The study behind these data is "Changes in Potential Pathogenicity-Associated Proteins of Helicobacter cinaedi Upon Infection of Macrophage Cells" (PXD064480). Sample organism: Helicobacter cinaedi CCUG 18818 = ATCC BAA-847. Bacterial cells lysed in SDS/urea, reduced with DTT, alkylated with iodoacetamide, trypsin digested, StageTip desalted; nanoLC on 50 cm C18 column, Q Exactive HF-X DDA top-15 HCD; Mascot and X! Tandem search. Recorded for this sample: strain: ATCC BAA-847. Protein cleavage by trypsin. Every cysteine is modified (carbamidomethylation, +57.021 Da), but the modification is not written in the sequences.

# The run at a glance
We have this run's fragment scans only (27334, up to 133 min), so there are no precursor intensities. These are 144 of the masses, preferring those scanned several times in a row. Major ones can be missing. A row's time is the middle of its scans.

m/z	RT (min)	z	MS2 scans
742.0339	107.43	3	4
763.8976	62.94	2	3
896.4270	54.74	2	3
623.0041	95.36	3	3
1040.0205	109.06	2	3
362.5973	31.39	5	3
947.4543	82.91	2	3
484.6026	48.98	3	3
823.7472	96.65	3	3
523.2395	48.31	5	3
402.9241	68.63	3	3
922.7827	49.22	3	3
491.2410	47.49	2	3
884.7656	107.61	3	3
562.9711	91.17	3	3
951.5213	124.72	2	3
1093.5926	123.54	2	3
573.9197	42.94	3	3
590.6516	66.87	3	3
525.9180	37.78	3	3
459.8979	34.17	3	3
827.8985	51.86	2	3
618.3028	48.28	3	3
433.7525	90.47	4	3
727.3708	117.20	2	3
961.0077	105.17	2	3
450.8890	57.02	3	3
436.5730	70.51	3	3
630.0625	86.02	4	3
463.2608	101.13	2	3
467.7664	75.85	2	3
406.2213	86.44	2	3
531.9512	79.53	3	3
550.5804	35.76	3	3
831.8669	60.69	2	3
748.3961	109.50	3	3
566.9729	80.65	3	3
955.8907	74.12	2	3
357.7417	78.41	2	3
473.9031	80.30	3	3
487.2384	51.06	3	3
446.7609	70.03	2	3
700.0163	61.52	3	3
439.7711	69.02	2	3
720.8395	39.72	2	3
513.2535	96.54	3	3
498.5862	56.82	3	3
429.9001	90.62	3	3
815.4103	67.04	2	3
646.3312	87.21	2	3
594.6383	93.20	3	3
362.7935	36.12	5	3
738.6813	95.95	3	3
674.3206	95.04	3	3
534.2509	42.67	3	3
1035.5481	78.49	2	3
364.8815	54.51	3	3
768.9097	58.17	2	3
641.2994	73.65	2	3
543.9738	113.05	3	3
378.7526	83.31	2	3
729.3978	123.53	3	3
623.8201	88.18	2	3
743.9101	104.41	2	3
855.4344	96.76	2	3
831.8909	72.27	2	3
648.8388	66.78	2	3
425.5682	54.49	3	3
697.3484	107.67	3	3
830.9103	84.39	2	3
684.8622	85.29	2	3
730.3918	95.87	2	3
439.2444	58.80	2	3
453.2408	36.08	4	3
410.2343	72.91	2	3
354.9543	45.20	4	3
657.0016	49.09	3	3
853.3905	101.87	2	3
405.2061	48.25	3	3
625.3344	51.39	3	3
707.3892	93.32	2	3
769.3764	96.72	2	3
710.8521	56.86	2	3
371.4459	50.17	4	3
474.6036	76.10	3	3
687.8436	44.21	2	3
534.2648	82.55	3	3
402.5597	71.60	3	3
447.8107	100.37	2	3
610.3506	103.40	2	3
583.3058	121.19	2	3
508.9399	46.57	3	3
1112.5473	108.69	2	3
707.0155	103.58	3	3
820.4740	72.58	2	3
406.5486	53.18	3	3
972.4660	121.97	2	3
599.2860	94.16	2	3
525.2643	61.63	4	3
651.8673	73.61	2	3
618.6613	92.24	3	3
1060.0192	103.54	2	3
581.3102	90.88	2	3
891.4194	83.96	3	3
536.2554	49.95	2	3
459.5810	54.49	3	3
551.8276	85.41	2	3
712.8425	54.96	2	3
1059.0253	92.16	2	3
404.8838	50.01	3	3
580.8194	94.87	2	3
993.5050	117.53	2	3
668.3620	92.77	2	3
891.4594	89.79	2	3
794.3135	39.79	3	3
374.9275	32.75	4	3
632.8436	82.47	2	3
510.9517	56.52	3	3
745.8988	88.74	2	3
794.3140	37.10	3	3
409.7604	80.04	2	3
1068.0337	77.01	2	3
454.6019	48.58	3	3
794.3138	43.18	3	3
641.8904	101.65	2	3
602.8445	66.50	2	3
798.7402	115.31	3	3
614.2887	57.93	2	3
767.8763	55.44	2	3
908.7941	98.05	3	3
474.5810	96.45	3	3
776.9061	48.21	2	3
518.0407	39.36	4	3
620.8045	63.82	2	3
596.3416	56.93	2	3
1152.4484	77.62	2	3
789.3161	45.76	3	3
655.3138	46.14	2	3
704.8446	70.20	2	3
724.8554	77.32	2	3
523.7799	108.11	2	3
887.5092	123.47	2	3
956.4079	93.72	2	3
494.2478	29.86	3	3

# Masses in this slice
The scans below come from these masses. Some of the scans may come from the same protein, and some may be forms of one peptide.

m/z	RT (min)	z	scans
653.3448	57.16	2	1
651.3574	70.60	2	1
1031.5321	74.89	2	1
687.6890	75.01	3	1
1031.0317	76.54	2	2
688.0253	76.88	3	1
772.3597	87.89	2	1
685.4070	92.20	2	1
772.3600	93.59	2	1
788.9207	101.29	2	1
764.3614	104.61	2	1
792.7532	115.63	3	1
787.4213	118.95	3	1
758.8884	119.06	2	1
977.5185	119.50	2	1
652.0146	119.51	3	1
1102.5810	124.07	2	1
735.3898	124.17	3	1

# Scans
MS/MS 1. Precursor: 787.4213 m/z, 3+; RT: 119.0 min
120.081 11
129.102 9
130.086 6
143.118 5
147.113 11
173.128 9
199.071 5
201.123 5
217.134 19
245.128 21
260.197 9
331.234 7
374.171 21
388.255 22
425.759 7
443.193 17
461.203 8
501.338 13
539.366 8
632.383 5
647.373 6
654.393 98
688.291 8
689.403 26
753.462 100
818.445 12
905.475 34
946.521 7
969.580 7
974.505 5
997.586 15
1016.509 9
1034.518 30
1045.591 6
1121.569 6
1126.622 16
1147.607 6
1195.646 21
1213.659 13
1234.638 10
Fragment ions: 753.462 [b(7)] | 654.393 [b(6)] | 905.475 [y(9)] | 1034.518 [y(10)] | 689.403 [y(7)] | 388.255 [y(4)] | 374.171 [internal PFE] | 245.128 [internal PF] | 1195.646 [b(11)-H2O] | 217.134 [internal PF-CO] | 1126.622 [b(10)] | 997.586 [b(9)] | 501.338 [y(5)] | 1213.659 [b(11)] | 818.445 [y(8)] | 147.113 [y(1)] | 120.081 [immonium F] | 1234.638 [y(12)] | 260.197 [y(2)] | 173.128 [internal SL-CO] | 1016.509 [y(10)-H2O] | 129.102 [y(1)-H2O] | 461.203 [internal PFES] | 539.366 [b(5)] | 425.759 [b(8)++] | 331.234 [y(3)] | 1147.607 [y(11)] | 130.086 [y(1)-NH3] | 201.123 [internal SL] | 632.383 [y(6)]
Peptide: RILGVDVPFESLESEGMLGALK
Match confidence: 99%
Next best: n/a

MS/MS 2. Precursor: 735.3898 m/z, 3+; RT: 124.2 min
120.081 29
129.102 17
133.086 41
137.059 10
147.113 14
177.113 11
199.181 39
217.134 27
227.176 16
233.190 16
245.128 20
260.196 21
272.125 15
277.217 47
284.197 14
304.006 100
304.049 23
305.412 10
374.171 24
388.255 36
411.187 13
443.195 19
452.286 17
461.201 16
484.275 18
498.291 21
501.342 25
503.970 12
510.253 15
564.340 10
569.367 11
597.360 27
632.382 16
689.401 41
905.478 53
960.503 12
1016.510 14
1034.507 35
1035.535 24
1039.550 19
Against scan 1, the neutral mass is about 156.09 Da lighter. The peaks in common include that scan's y(1), y(2), y(4), y(5), y(6), y(7), y(9) and y(10). Shifted by that mass: that scan's b(6) to 498.291 (b(5) here), b(7) to 597.360 (b(6) here).
Fragment ions: 905.478 [y(9)] | 689.401 [y(7)] | 199.181 [a(2)] | 388.255 [y(4)] | 1034.507 [y(10)] | 120.081 [immonium F] | 597.360 [b(6)] | 217.134 [internal PF-CO] | 501.342 [y(5)] | 374.171 [internal PFE] | 260.196 [y(2)] | 498.291 [b(5)] | 245.128 [internal PF] | 1039.550 [b(10)-H2O] | 129.102 [y(1)-H2O] | 227.176 [b(2)] | 632.382 [y(6)] | 461.201 [internal PFES] | 272.125 [internal GVD] | 284.197 [b(3)] | 147.113 [y(1)] | 1016.510 [y(10)-H2O] | 569.367 [a(6)]
Peptide: ILGVDVPFESLESEGMLGALK
Match confidence: 99%
Next best: n/a

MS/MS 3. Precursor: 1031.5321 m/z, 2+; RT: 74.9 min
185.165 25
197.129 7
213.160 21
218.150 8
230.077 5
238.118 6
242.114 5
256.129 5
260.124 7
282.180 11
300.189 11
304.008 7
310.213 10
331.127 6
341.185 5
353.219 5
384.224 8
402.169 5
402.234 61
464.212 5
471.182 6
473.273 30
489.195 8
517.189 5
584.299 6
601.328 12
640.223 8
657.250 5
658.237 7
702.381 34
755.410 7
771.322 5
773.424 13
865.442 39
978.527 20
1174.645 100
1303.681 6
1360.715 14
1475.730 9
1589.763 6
Fragment ions: 1174.645 [y(11)] | 402.234 [y(4)] | 865.442 [y(8)] | 702.381 [y(7)] | 473.273 [y(5)] | 185.165 [a(2)] | 213.160 [b(2)] | 978.527 [y(9)] | 1360.715 [y(13)] | 601.328 [y(6)] | 282.180 [b(3)-H2O] | 300.189 [b(3)] | 310.213 [internal PVI] | 1475.730 [y(14)] | 218.150 [y(2)] | 384.224 [y(4)-H2O] | 197.129 [internal PV] | 260.124 [internal SAT] | 584.299 [y(6)-NH3] | 1303.681 [y(12)] | 331.127 [internal TNN(deam)] | 238.118 [internal APS-H2O] | 1589.763 [y(15)] | 464.212 [internal YTQA] | 353.219 [b(4)-H2O] | 242.114 [internal SAT-H2O] | 256.129 [internal APS] | 230.077 [internal NN(deam)]
Peptide: IVSATNN(deam)GEPVIYTQAPSAK via the M+1 peak
Match confidence: 90%
Next best: n/a

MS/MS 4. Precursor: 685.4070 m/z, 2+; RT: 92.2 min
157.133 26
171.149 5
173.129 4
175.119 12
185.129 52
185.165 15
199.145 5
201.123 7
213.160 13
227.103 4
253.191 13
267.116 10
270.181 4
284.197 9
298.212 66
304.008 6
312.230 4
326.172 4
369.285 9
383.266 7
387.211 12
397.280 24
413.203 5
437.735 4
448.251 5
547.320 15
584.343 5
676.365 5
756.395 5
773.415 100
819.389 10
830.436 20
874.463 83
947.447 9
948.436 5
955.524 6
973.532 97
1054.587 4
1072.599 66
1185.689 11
Fragment ions: 773.415 [y(7)] | 973.532 [y(9)] | 874.463 [y(8)] | 1072.599 [y(10)] | 298.212 [b(3)] | 185.129 [b(2)] | 157.133 [a(2)] | 397.280 [b(4)] | 185.165 [internal IV-CO] | 547.320 [y(5)] | 213.160 [internal IV] | 175.119 [y(1)] | 387.211 [y(7)++] | 1185.689 [y(11)] | 369.285 [a(4)] | 201.123 [internal VT] | 955.524 [y(9)-H2O] | 676.365 [y(6)] | 584.343 [y(11)-H2O++] | 171.149 [internal VV-CO] | 199.145 [internal VV] | 756.395 [y(7)-NH3] | 448.251 [y(4)] | 413.203 [internal PEVS] | 227.103 [internal PE] | 437.735 [y(8)++] | 312.230 [internal IVV] | 326.172 [internal PEV] | 173.129 [internal VT-CO] | 1054.587 [y(10)-H2O]
Peptide: ALIVVTPEVSSVR
Match confidence: 99%
Next best: n/a

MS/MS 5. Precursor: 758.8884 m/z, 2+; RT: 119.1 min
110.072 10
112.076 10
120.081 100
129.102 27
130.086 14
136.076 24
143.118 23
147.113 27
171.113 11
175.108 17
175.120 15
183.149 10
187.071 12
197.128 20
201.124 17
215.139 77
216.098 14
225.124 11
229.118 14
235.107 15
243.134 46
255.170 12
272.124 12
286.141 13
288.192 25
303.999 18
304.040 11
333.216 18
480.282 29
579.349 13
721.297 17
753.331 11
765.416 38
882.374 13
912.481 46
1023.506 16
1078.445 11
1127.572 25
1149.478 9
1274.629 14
Fragment ions: 120.081 [immonium F] | 215.139 [a(2)] | 243.134 [b(2)] | 912.481 [y(8)] | 765.416 [y(7)] | 480.282 [y(4)] | 147.113 [y(1)] | 129.102 [y(1)-H2O] | 1127.572 [y(10)] | 333.216 [y(3)] | 201.124 [internal EV-CO] | 1023.506 [y(9)-NH3] | 235.107 [internal FS] | 130.086 [y(1)-NH3] | 229.118 [internal EV] | 216.098 [internal SQ] | 1274.629 [y(11)] | 286.141 [internal GEV] | 579.349 [y(5)] | 187.071 [internal GE] | 225.124 [b(2)-H2O]
Peptide: ELFSQFGEVFSVK
Match confidence: 99%
Next best: n/a

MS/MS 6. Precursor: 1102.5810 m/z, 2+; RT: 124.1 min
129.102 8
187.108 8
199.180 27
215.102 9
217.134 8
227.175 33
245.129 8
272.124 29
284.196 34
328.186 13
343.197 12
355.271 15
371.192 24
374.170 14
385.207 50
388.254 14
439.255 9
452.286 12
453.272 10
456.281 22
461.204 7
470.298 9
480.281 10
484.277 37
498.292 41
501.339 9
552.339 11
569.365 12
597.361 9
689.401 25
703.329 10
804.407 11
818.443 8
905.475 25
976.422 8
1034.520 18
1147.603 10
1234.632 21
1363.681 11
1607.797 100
The same neutral mass as scan 2, at another charge and at about the same time. Recurring here: that scan's b(3), b(5), b(6), y(4), y(5), y(7), y(9) and y(10).
Fragment ions: 1607.797 [y(15)] | 385.207 [internal LGVD] | 498.292 [b(5)] | 284.196 [b(3)] | 227.175 [b(2)] | 272.124 [internal GVD] | 199.180 [a(2)] | 905.475 [y(9)] | 689.401 [y(7)] | 371.192 [internal GVDV] | 1234.632 [y(12)] | 1034.520 [y(10)] | 388.254 [y(4)] | 374.170 [internal PFE] | 569.365 [a(6)] | 1363.681 [y(13)] | 804.407 [y(15)++] | 703.329 [internal PFESLE] | 480.281 [b(5)-H2O] | 1147.603 [y(11)] | 597.361 [b(6)] | 470.298 [a(5)] | 501.339 [y(5)] | 215.102 [internal VD] | 129.102 [y(1)-H2O] | 245.129 [internal PF] | 818.443 [y(8)] | 217.134 [internal PF-CO] | 187.108 [internal VD-CO] | 461.204 [internal PFES]
Peptide: ILGVDVPFESLESEGMLGALK
Match confidence: 99%
Next best: n/a

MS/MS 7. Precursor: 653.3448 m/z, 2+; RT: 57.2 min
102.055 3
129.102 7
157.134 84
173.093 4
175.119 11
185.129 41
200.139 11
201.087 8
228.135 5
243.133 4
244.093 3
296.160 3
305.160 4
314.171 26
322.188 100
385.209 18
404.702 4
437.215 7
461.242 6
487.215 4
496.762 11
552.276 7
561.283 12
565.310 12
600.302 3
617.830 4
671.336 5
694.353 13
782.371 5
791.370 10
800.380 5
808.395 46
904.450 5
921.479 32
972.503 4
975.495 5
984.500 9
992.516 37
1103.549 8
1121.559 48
Fragment ions: 322.188 [y(2)] | 157.134 [a(2)] | 1121.559 [y(9)] | 808.395 [y(6)] | 185.129 [b(2)] | 992.516 [y(8)] | 921.479 [y(7)] | 314.171 [b(3)] | 385.209 [b(4)] | 694.353 [y(5)] | 565.310 [y(4)] | 561.283 [y(9)++] | 200.139 [internal LN-CO] | 496.762 [y(8)++] | 175.119 [y(1)] | 791.370 [y(6)-NH3] | 984.500 [b(9)] | 1103.549 [y(9)-H2O] | 201.087 [internal EA] | 437.215 [y(3)] | 552.276 [y(9)-H2O++] | 461.242 [y(7)++] | 228.135 [internal LN] | 904.450 [y(7)-NH3] | 975.495 [y(8)-NH3] | 404.702 [y(6)++] | 243.133 [internal IE] | 617.830 [y(10)++] | 487.215 [internal NEKD] | 305.160 [y(2)-NH3] | 173.093 [internal EA-CO] | 244.093 [internal NE] | 296.160 [b(3)-H2O] | 102.055 [immonium E]
Peptide: AIEALNEKDFR
Match confidence: 99%
Next best: n/a

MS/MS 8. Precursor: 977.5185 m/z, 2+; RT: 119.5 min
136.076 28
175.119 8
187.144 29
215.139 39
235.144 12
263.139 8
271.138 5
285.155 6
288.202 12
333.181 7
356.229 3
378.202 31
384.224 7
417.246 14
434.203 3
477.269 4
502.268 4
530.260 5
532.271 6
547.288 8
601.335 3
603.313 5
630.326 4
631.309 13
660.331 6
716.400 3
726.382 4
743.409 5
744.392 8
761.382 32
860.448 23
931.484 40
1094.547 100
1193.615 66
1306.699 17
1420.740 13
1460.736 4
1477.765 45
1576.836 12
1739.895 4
Fragment ions: 1094.547 [y(9)] | 1193.615 [y(10)] | 1477.765 [y(13)] | 931.484 [y(8)] | 215.139 [b(2)] | 761.382 [y(6)] | 378.202 [b(3)] | 187.144 [a(2)] | 136.076 [immonium Y] | 860.448 [y(7)] | 1306.699 [y(11)] | 417.246 [y(3)] | 631.309 [b(6)-NH3] | 1420.740 [y(12)] | 1576.836 [y(14)] | 235.144 [internal YV-CO] | 288.202 [y(2)] | 175.119 [y(1)] | 744.392 [b(7)-NH3] | 263.139 [internal YV] | 384.224 [internal VGNL] | 532.271 [y(4)] | 285.155 [internal GNL] | 660.331 [y(5)] | 743.409 [b(7)-H2O] | 271.138 [internal VGN] | 630.326 [b(6)-H2O] | 1739.895 [y(15)] | 477.269 [b(4)] | 1460.736 [y(13)-NH3] | 434.203 [internal YVGN]
Peptide: TLYVGNLVYAVTQDELR
Match confidence: 99%
Next best: n/a

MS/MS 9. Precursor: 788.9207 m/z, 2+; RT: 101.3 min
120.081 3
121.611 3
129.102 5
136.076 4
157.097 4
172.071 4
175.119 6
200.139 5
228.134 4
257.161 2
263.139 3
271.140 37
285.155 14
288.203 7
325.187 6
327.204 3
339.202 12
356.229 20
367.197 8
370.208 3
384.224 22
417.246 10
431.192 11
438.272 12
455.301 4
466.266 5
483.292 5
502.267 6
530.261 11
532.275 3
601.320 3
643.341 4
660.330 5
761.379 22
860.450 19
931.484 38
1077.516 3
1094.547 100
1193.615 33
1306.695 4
Compared with scan 8, this peptide measures about 377.20 Da lighter. Recurring here: that scan's y(4), y(5), y(6), y(7), y(8), y(9), y(10) and y(11).
Fragment ions: 1094.547 [y(9)] | 931.484 [y(8)] | 271.140 [b(3)] | 1193.615 [y(10)] | 384.224 [b(4)] | 761.379 [y(6)] | 356.229 [a(4)] | 860.450 [y(7)] | 285.155 [internal GNL] | 417.246 [y(3)] | 367.197 [b(4)-NH3] | 288.203 [y(2)] | 175.119 [y(1)] | 129.102 [a(2)] | 466.266 [b(5)-NH3] | 483.292 [b(5)] | 660.330 [y(5)] | 200.139 [internal NL-CO] | 1306.695 [y(11)] | 136.076 [immonium Y] | 228.134 [internal NL] | 455.301 [a(5)] | 172.071 [internal GN] | 157.097 [b(2)] | 532.275 [y(4)] | 327.204 [internal NLV] | 1077.516 [y(9)-NH3] | 263.139 [internal VY]
Peptide: VGNLVYAVTQDELR
Match confidence: 99%
Next best: n/a

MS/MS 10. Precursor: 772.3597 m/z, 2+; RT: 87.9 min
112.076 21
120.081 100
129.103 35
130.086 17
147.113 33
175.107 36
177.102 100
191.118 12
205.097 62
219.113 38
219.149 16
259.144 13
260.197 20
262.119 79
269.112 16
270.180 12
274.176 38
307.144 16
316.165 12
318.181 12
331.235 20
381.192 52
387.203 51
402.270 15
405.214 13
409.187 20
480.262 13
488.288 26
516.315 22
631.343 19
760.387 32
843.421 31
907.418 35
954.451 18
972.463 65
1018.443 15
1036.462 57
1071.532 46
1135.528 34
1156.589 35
Fragment ions: 120.081 [immonium F] | 177.102 [a(2)] | 262.119 [b(3)] | 972.463 [y(9)-CH4SO] | 205.097 [b(2)] | 1036.462 [y(9)] | 381.192 [a(4)] | 1071.532 [y(10)-CH4SO] | 907.418 [y(8)] | 129.103 [y(1)-H2O] | 1135.528 [y(10)] | 147.113 [y(1)] | 760.387 [y(7)] | 843.421 [y(8)-CH4SO] | 516.315 [y(5)] | 409.187 [b(4)] | 260.197 [y(2)] | 331.235 [y(3)] | 631.343 [y(6)] | 130.086 [y(1)-NH3] | 1018.443 [y(9)-H2O] | 402.270 [y(4)]
Peptide: GFGFVEM(ox)EDNAALK
Match confidence: 99%
Next best: n/a

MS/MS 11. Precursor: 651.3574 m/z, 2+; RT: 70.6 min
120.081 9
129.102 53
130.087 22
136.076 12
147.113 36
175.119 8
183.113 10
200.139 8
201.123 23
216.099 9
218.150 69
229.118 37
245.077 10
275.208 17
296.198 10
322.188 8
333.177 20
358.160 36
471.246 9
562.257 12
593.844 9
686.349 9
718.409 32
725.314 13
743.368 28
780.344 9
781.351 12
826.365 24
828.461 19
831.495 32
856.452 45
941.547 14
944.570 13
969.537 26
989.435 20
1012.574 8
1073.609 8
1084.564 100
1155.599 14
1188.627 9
Fragment ions: 1084.564 [b(10)] | 218.150 [y(2)] | 129.102 [y(1)-H2O] | 856.452 [b(8)] | 229.118 [internal ID] | 147.113 [y(1)] | 743.368 [b(7)] | 969.537 [b(9)] | 201.123 [y(2)-NH3] | 130.087 [y(1)-NH3] | 333.177 [y(3)] | 828.461 [a(8)] | 1155.599 [b(11)] | 941.547 [a(9)] | 593.844 [y(11)++] | 686.349 [b(6)] | 200.139 [y(2)-H2O]
Peptide: DSDRVIGIIDAK
Match confidence: 99%
Next best: n/a

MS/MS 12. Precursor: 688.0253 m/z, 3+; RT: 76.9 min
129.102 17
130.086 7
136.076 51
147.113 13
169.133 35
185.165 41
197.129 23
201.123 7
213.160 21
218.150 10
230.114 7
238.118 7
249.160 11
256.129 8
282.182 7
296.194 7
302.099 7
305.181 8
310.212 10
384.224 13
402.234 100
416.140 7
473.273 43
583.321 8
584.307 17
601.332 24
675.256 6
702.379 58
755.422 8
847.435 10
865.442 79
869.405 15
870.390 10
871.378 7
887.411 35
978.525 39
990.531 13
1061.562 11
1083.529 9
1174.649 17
Fragment ions: 402.234 [y(4)] | 865.442 [y(8)] | 702.379 [y(7)] | 136.076 [immonium Y] | 473.273 [y(5)] | 185.165 [a(2)] | 978.525 [y(9)] | 169.133 [internal PV-CO] | 887.411 [b(9)] | 601.332 [y(6)] | 197.129 [internal PV] | 213.160 [b(2)] | 584.307 [y(6)-NH3] | 129.102 [y(1)-H2O] | 1174.649 [y(11)] | 869.405 [b(9)-H2O] | 147.113 [y(1)] | 384.224 [y(4)-H2O] | 847.435 [y(8)-H2O] | 870.390 [b(9)-NH3] | 310.212 [internal PVI] | 218.150 [y(2)] | 1083.529 [b(11)] | 256.129 [internal APS] | 583.321 [y(6)-H2O] | 305.181 [y(3)] | 230.114 [internal TQ] | 238.118 [internal APS-H2O] | 201.123 [y(2)-NH3] | 130.086 [y(1)-NH3] | 302.099 [internal N(deam)GE] | 282.182 [b(3)-H2O] | 416.140 [internal NN(deam)GE]
Peptide: IVSATNN(deam)GEPVIYTQAPSAK via the M+1 peak
Match confidence: 75%
Next best: IVSATN(deam)NGEPVIYTQAPSAK via the M+1 peak 15%

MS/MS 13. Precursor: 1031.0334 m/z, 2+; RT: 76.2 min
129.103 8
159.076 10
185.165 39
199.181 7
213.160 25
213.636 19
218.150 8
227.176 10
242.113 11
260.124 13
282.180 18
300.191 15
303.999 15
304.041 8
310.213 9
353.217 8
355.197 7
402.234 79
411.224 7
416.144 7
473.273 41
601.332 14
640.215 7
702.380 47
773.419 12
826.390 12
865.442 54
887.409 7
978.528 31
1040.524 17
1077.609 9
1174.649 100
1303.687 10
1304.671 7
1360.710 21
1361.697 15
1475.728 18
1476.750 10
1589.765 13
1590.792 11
Fragment ions: 1174.649 [y(11)] | 402.234 [y(4)] | 865.442 [y(8)] | 702.380 [y(7)] | 473.273 [y(5)] | 185.165 [a(2)] | 978.528 [y(9)] | 213.160 [b(2)] | 1360.710 [y(13)] | 282.180 [b(3)-H2O] | 1475.728 [y(14)] | 300.191 [b(3)] | 601.332 [y(6)] | 1589.765 [y(15)] | 260.124 [internal SAT] | 242.113 [internal SAT-H2O] | 1303.687 [y(12)] | 159.076 [internal SA] | 310.213 [internal PVI] | 1077.609 [y(10)] | 129.103 [y(1)-H2O] | 218.150 [y(2)] | 353.217 [b(4)-H2O] | 416.144 [internal NN(deam)GE] | 887.409 [b(9)]
Peptide: IVSATNN(deam)GEPVIYTQAPSAK
Match confidence: 95%
Next best: n/a

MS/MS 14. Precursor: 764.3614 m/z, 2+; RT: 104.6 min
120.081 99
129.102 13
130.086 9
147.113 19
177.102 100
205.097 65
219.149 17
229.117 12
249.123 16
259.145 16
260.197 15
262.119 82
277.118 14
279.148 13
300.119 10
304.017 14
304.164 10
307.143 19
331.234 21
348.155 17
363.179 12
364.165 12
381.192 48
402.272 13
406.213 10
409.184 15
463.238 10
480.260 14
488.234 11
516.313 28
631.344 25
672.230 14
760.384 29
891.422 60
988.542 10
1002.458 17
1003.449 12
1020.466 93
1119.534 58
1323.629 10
Against scan 10, this peptide measures about 16.00 Da lighter. Recurring here: scan 10's b(4), y(1), y(2), y(3), y(4), y(5), y(6) and y(7). Shifted by that mass: scan 10's y(8) to 891.422, y(9) to 1020.466, y(10) to 1119.534.
Fragment ions: 177.102 [a(2)] | 120.081 [immonium F] | 1020.466 [y(9)] | 262.119 [b(3)] | 205.097 [b(2)] | 891.422 [y(8)] | 1119.534 [y(10)] | 381.192 [a(4)] | 760.384 [y(7)] | 516.313 [y(5)] | 631.344 [y(6)] | 331.234 [y(3)] | 147.113 [y(1)] | 1002.458 [y(9)-H2O] | 260.197 [y(2)] | 409.184 [b(4)] | 129.102 [y(1)-H2O] | 402.272 [y(4)] | 1003.449 [y(9)-NH3] | 229.117 [internal VE] | 1323.629 [y(12)] | 304.164 [internal GFV] | 130.086 [y(1)-NH3]
Peptide: GFGFVEMEDNAALK
Match confidence: 99%
Next best: n/a

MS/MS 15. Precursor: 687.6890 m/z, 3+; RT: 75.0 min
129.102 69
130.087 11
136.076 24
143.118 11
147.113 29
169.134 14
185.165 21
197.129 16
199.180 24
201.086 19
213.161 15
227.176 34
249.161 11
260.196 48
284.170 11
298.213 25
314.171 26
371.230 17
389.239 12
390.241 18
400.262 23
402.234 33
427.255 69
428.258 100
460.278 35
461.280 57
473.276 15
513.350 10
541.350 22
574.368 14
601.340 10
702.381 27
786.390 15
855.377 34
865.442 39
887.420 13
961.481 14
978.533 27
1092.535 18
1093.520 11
The same neutral mass as scan 13, in a different charge state. Shared peaks include that scan's b(2), b(9), y(4), y(5), y(6), y(7), y(8) and y(9).
Fragment ions: 129.102 [y(1)-H2O] | 865.442 [y(8)] | 402.234 [y(4)] | 147.113 [y(1)] | 702.381 [y(7)] | 978.533 [y(9)] | 136.076 [immonium Y] | 185.165 [a(2)] | 371.230 [b(4)] | 213.161 [b(2)] | 786.390 [y(15)-H2O++] | 473.276 [y(5)] | 887.420 [b(9)] | 130.087 [y(1)-NH3] | 601.340 [y(6)]
Peptide: IVSATNN(deam)GEPVIYTQAPSAK
Match confidence: 75%
Next best: IVSATN(deam)NGEPVIYTQAPSAK 15%

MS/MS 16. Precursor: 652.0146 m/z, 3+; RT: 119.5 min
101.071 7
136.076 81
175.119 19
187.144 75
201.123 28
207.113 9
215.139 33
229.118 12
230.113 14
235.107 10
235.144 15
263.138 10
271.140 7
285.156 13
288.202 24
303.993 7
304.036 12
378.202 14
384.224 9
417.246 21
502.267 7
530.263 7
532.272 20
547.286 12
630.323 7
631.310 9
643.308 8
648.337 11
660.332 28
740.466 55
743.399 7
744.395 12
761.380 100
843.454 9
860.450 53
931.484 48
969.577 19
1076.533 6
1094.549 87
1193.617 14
The same neutral mass as scan 8, at another charge and at about the same time. The peaks in common include that scan's y(3), y(4), y(5), y(6), y(7), y(8), y(9) and y(10).
Fragment ions: 761.380 [y(6)] | 1094.549 [y(9)] | 136.076 [immonium Y] | 187.144 [a(2)] | 860.450 [y(7)] | 931.484 [y(8)] | 215.139 [b(2)] | 660.332 [y(5)] | 201.123 [internal VT] | 288.202 [y(2)] | 417.246 [y(3)] | 532.272 [y(4)] | 175.119 [y(1)] | 235.144 [internal YV-CO] | 1193.617 [y(10)] | 230.113 [internal TQ] | 378.202 [b(3)] | 285.156 [internal GNL] | 744.395 [b(7)-NH3] | 648.337 [b(6)] | 235.107 [internal YA] | 263.138 [internal YV] | 631.310 [b(6)-NH3] | 843.454 [b(8)-NH3] | 384.224 [internal VGNL] | 207.113 [internal YA-CO] | 643.308 [y(5)-NH3] | 101.071 [immonium Q] | 630.323 [b(6)-H2O] | 271.140 [internal VGN] | 1076.533 [y(9)-H2O]
Peptide: TLYVGNLVYAVTQDELR
Match confidence: 99%
Next best: n/a

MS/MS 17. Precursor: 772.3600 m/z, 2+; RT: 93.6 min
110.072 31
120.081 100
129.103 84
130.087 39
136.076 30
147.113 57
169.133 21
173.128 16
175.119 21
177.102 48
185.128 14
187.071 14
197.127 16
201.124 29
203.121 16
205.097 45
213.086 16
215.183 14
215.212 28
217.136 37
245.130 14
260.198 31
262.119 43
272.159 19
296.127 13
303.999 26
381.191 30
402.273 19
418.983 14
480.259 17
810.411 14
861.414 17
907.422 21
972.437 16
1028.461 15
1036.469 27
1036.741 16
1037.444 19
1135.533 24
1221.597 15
Same precursor as scan 10, but 6 min later. Recurring here: scan 10's b(2), b(3), y(1), y(2), y(4), y(8), y(9) and y(10).
Fragment ions: 120.081 [immonium F] | 129.103 [y(1)-H2O] | 147.113 [y(1)] | 177.102 [a(2)] | 205.097 [b(2)] | 262.119 [b(3)] | 130.087 [y(1)-NH3] | 260.198 [y(2)] | 1036.469 [y(9)] | 1135.533 [y(10)] | 907.422 [y(8)] | 402.273 [y(4)] | 185.128 [internal AL]
Peptide: GFGFVEM(ox)EDNAALK
Match confidence: 99%
Next best: n/a

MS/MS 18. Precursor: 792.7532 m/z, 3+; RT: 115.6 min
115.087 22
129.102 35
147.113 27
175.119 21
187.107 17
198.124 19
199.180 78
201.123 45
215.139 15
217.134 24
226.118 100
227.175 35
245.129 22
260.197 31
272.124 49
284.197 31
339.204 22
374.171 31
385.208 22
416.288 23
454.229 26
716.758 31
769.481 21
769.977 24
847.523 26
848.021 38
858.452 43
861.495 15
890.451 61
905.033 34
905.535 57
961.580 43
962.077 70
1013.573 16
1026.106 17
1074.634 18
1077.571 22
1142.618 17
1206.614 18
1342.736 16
Against scan 2, the neutral mass is about 172.09 Da heavier. Shared peaks include that scan's b(2) and b(3). Moved by the same mass: that scan's y(7) to 861.495 (y(8) here), y(9) to 1077.571 (y(10) here), y(10) to 1206.614 (y(11) here).
Fragment ions: 199.180 [a(2)] | 890.451 [y(16)++] | 272.124 [internal GVD] | 858.452 [y(16)-CH4SO++] | 227.175 [b(2)] | 284.197 [b(3)] | 374.171 [internal PFE] | 1077.571 [y(10)] | 385.208 [internal LGVD] | 175.119 [y(1)] | 1206.614 [y(11)] | 1142.618 [y(11)-CH4SO] | 1013.573 [y(10)-CH4SO] | 1342.736 [y(13)-CH4SO] | 861.495 [y(8)]
Peptide: ILGVDVPFESLESEGM(ox)LGALKR
Match confidence: 90%
Next best: n/a

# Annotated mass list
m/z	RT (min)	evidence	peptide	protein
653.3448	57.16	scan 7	AIEALNEKDFR	RRM domain-containing protein (A0ABN0B9W2)
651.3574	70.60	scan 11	DSDRVIGIIDAK	minD
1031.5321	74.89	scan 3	IVSATNN(deam)GEPVIYTQAPSAK via the M+1 peak	minD
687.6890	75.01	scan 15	IVSATNN(deam)GEPVIYTQAPSAK (uncertain)	minD
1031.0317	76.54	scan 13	IVSATNN(deam)GEPVIYTQAPSAK	minD
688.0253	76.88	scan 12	IVSATNN(deam)GEPVIYTQAPSAK via the M+1 peak (uncertain)	minD
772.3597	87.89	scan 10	GFGFVEM(ox)EDNAALK	RRM domain-containing protein (A0ABN0B9W2)
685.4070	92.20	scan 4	ALIVVTPEVSSVR	minD
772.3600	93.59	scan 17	GFGFVEM(ox)EDNAALK	RRM domain-containing protein (A0ABN0B9W2)
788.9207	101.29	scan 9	VGNLVYAVTQDELR	RRM domain-containing protein (A0ABN0B9W2)
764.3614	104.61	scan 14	GFGFVEMEDNAALK	RRM domain-containing protein (A0ABN0B9W2)
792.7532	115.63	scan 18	ILGVDVPFESLESEGM(ox)LGALKR	minD
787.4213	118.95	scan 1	RILGVDVPFESLESEGMLGALK	minD
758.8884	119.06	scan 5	ELFSQFGEVFSVK	RRM domain-containing protein (A0ABN0B9W2)
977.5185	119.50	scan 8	TLYVGNLVYAVTQDELR	RRM domain-containing protein (A0ABN0B9W2)
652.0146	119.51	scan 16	TLYVGNLVYAVTQDELR	RRM domain-containing protein (A0ABN0B9W2)
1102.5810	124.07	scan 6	ILGVDVPFESLESEGMLGALK	minD
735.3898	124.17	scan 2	ILGVDVPFESLESEGMLGALK	minD

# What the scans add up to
- Scans 1, 2, 3, 4, 6, 11, 12, 13, 15 and 18: 6 peptides of Septum site-determining protein MinD (minD, A0AAI8MPW2). These scans cover residues 142-166, 219-238 and 246-268 of its 271 residues.
- Scans 5, 7, 8, 9, 10, 14, 16 and 17: 5 peptides of RRM domain-containing protein (HCCG_00919, A0ABN0B9W2). These scans cover residues 13-42 and 54-78 of its 91 residues.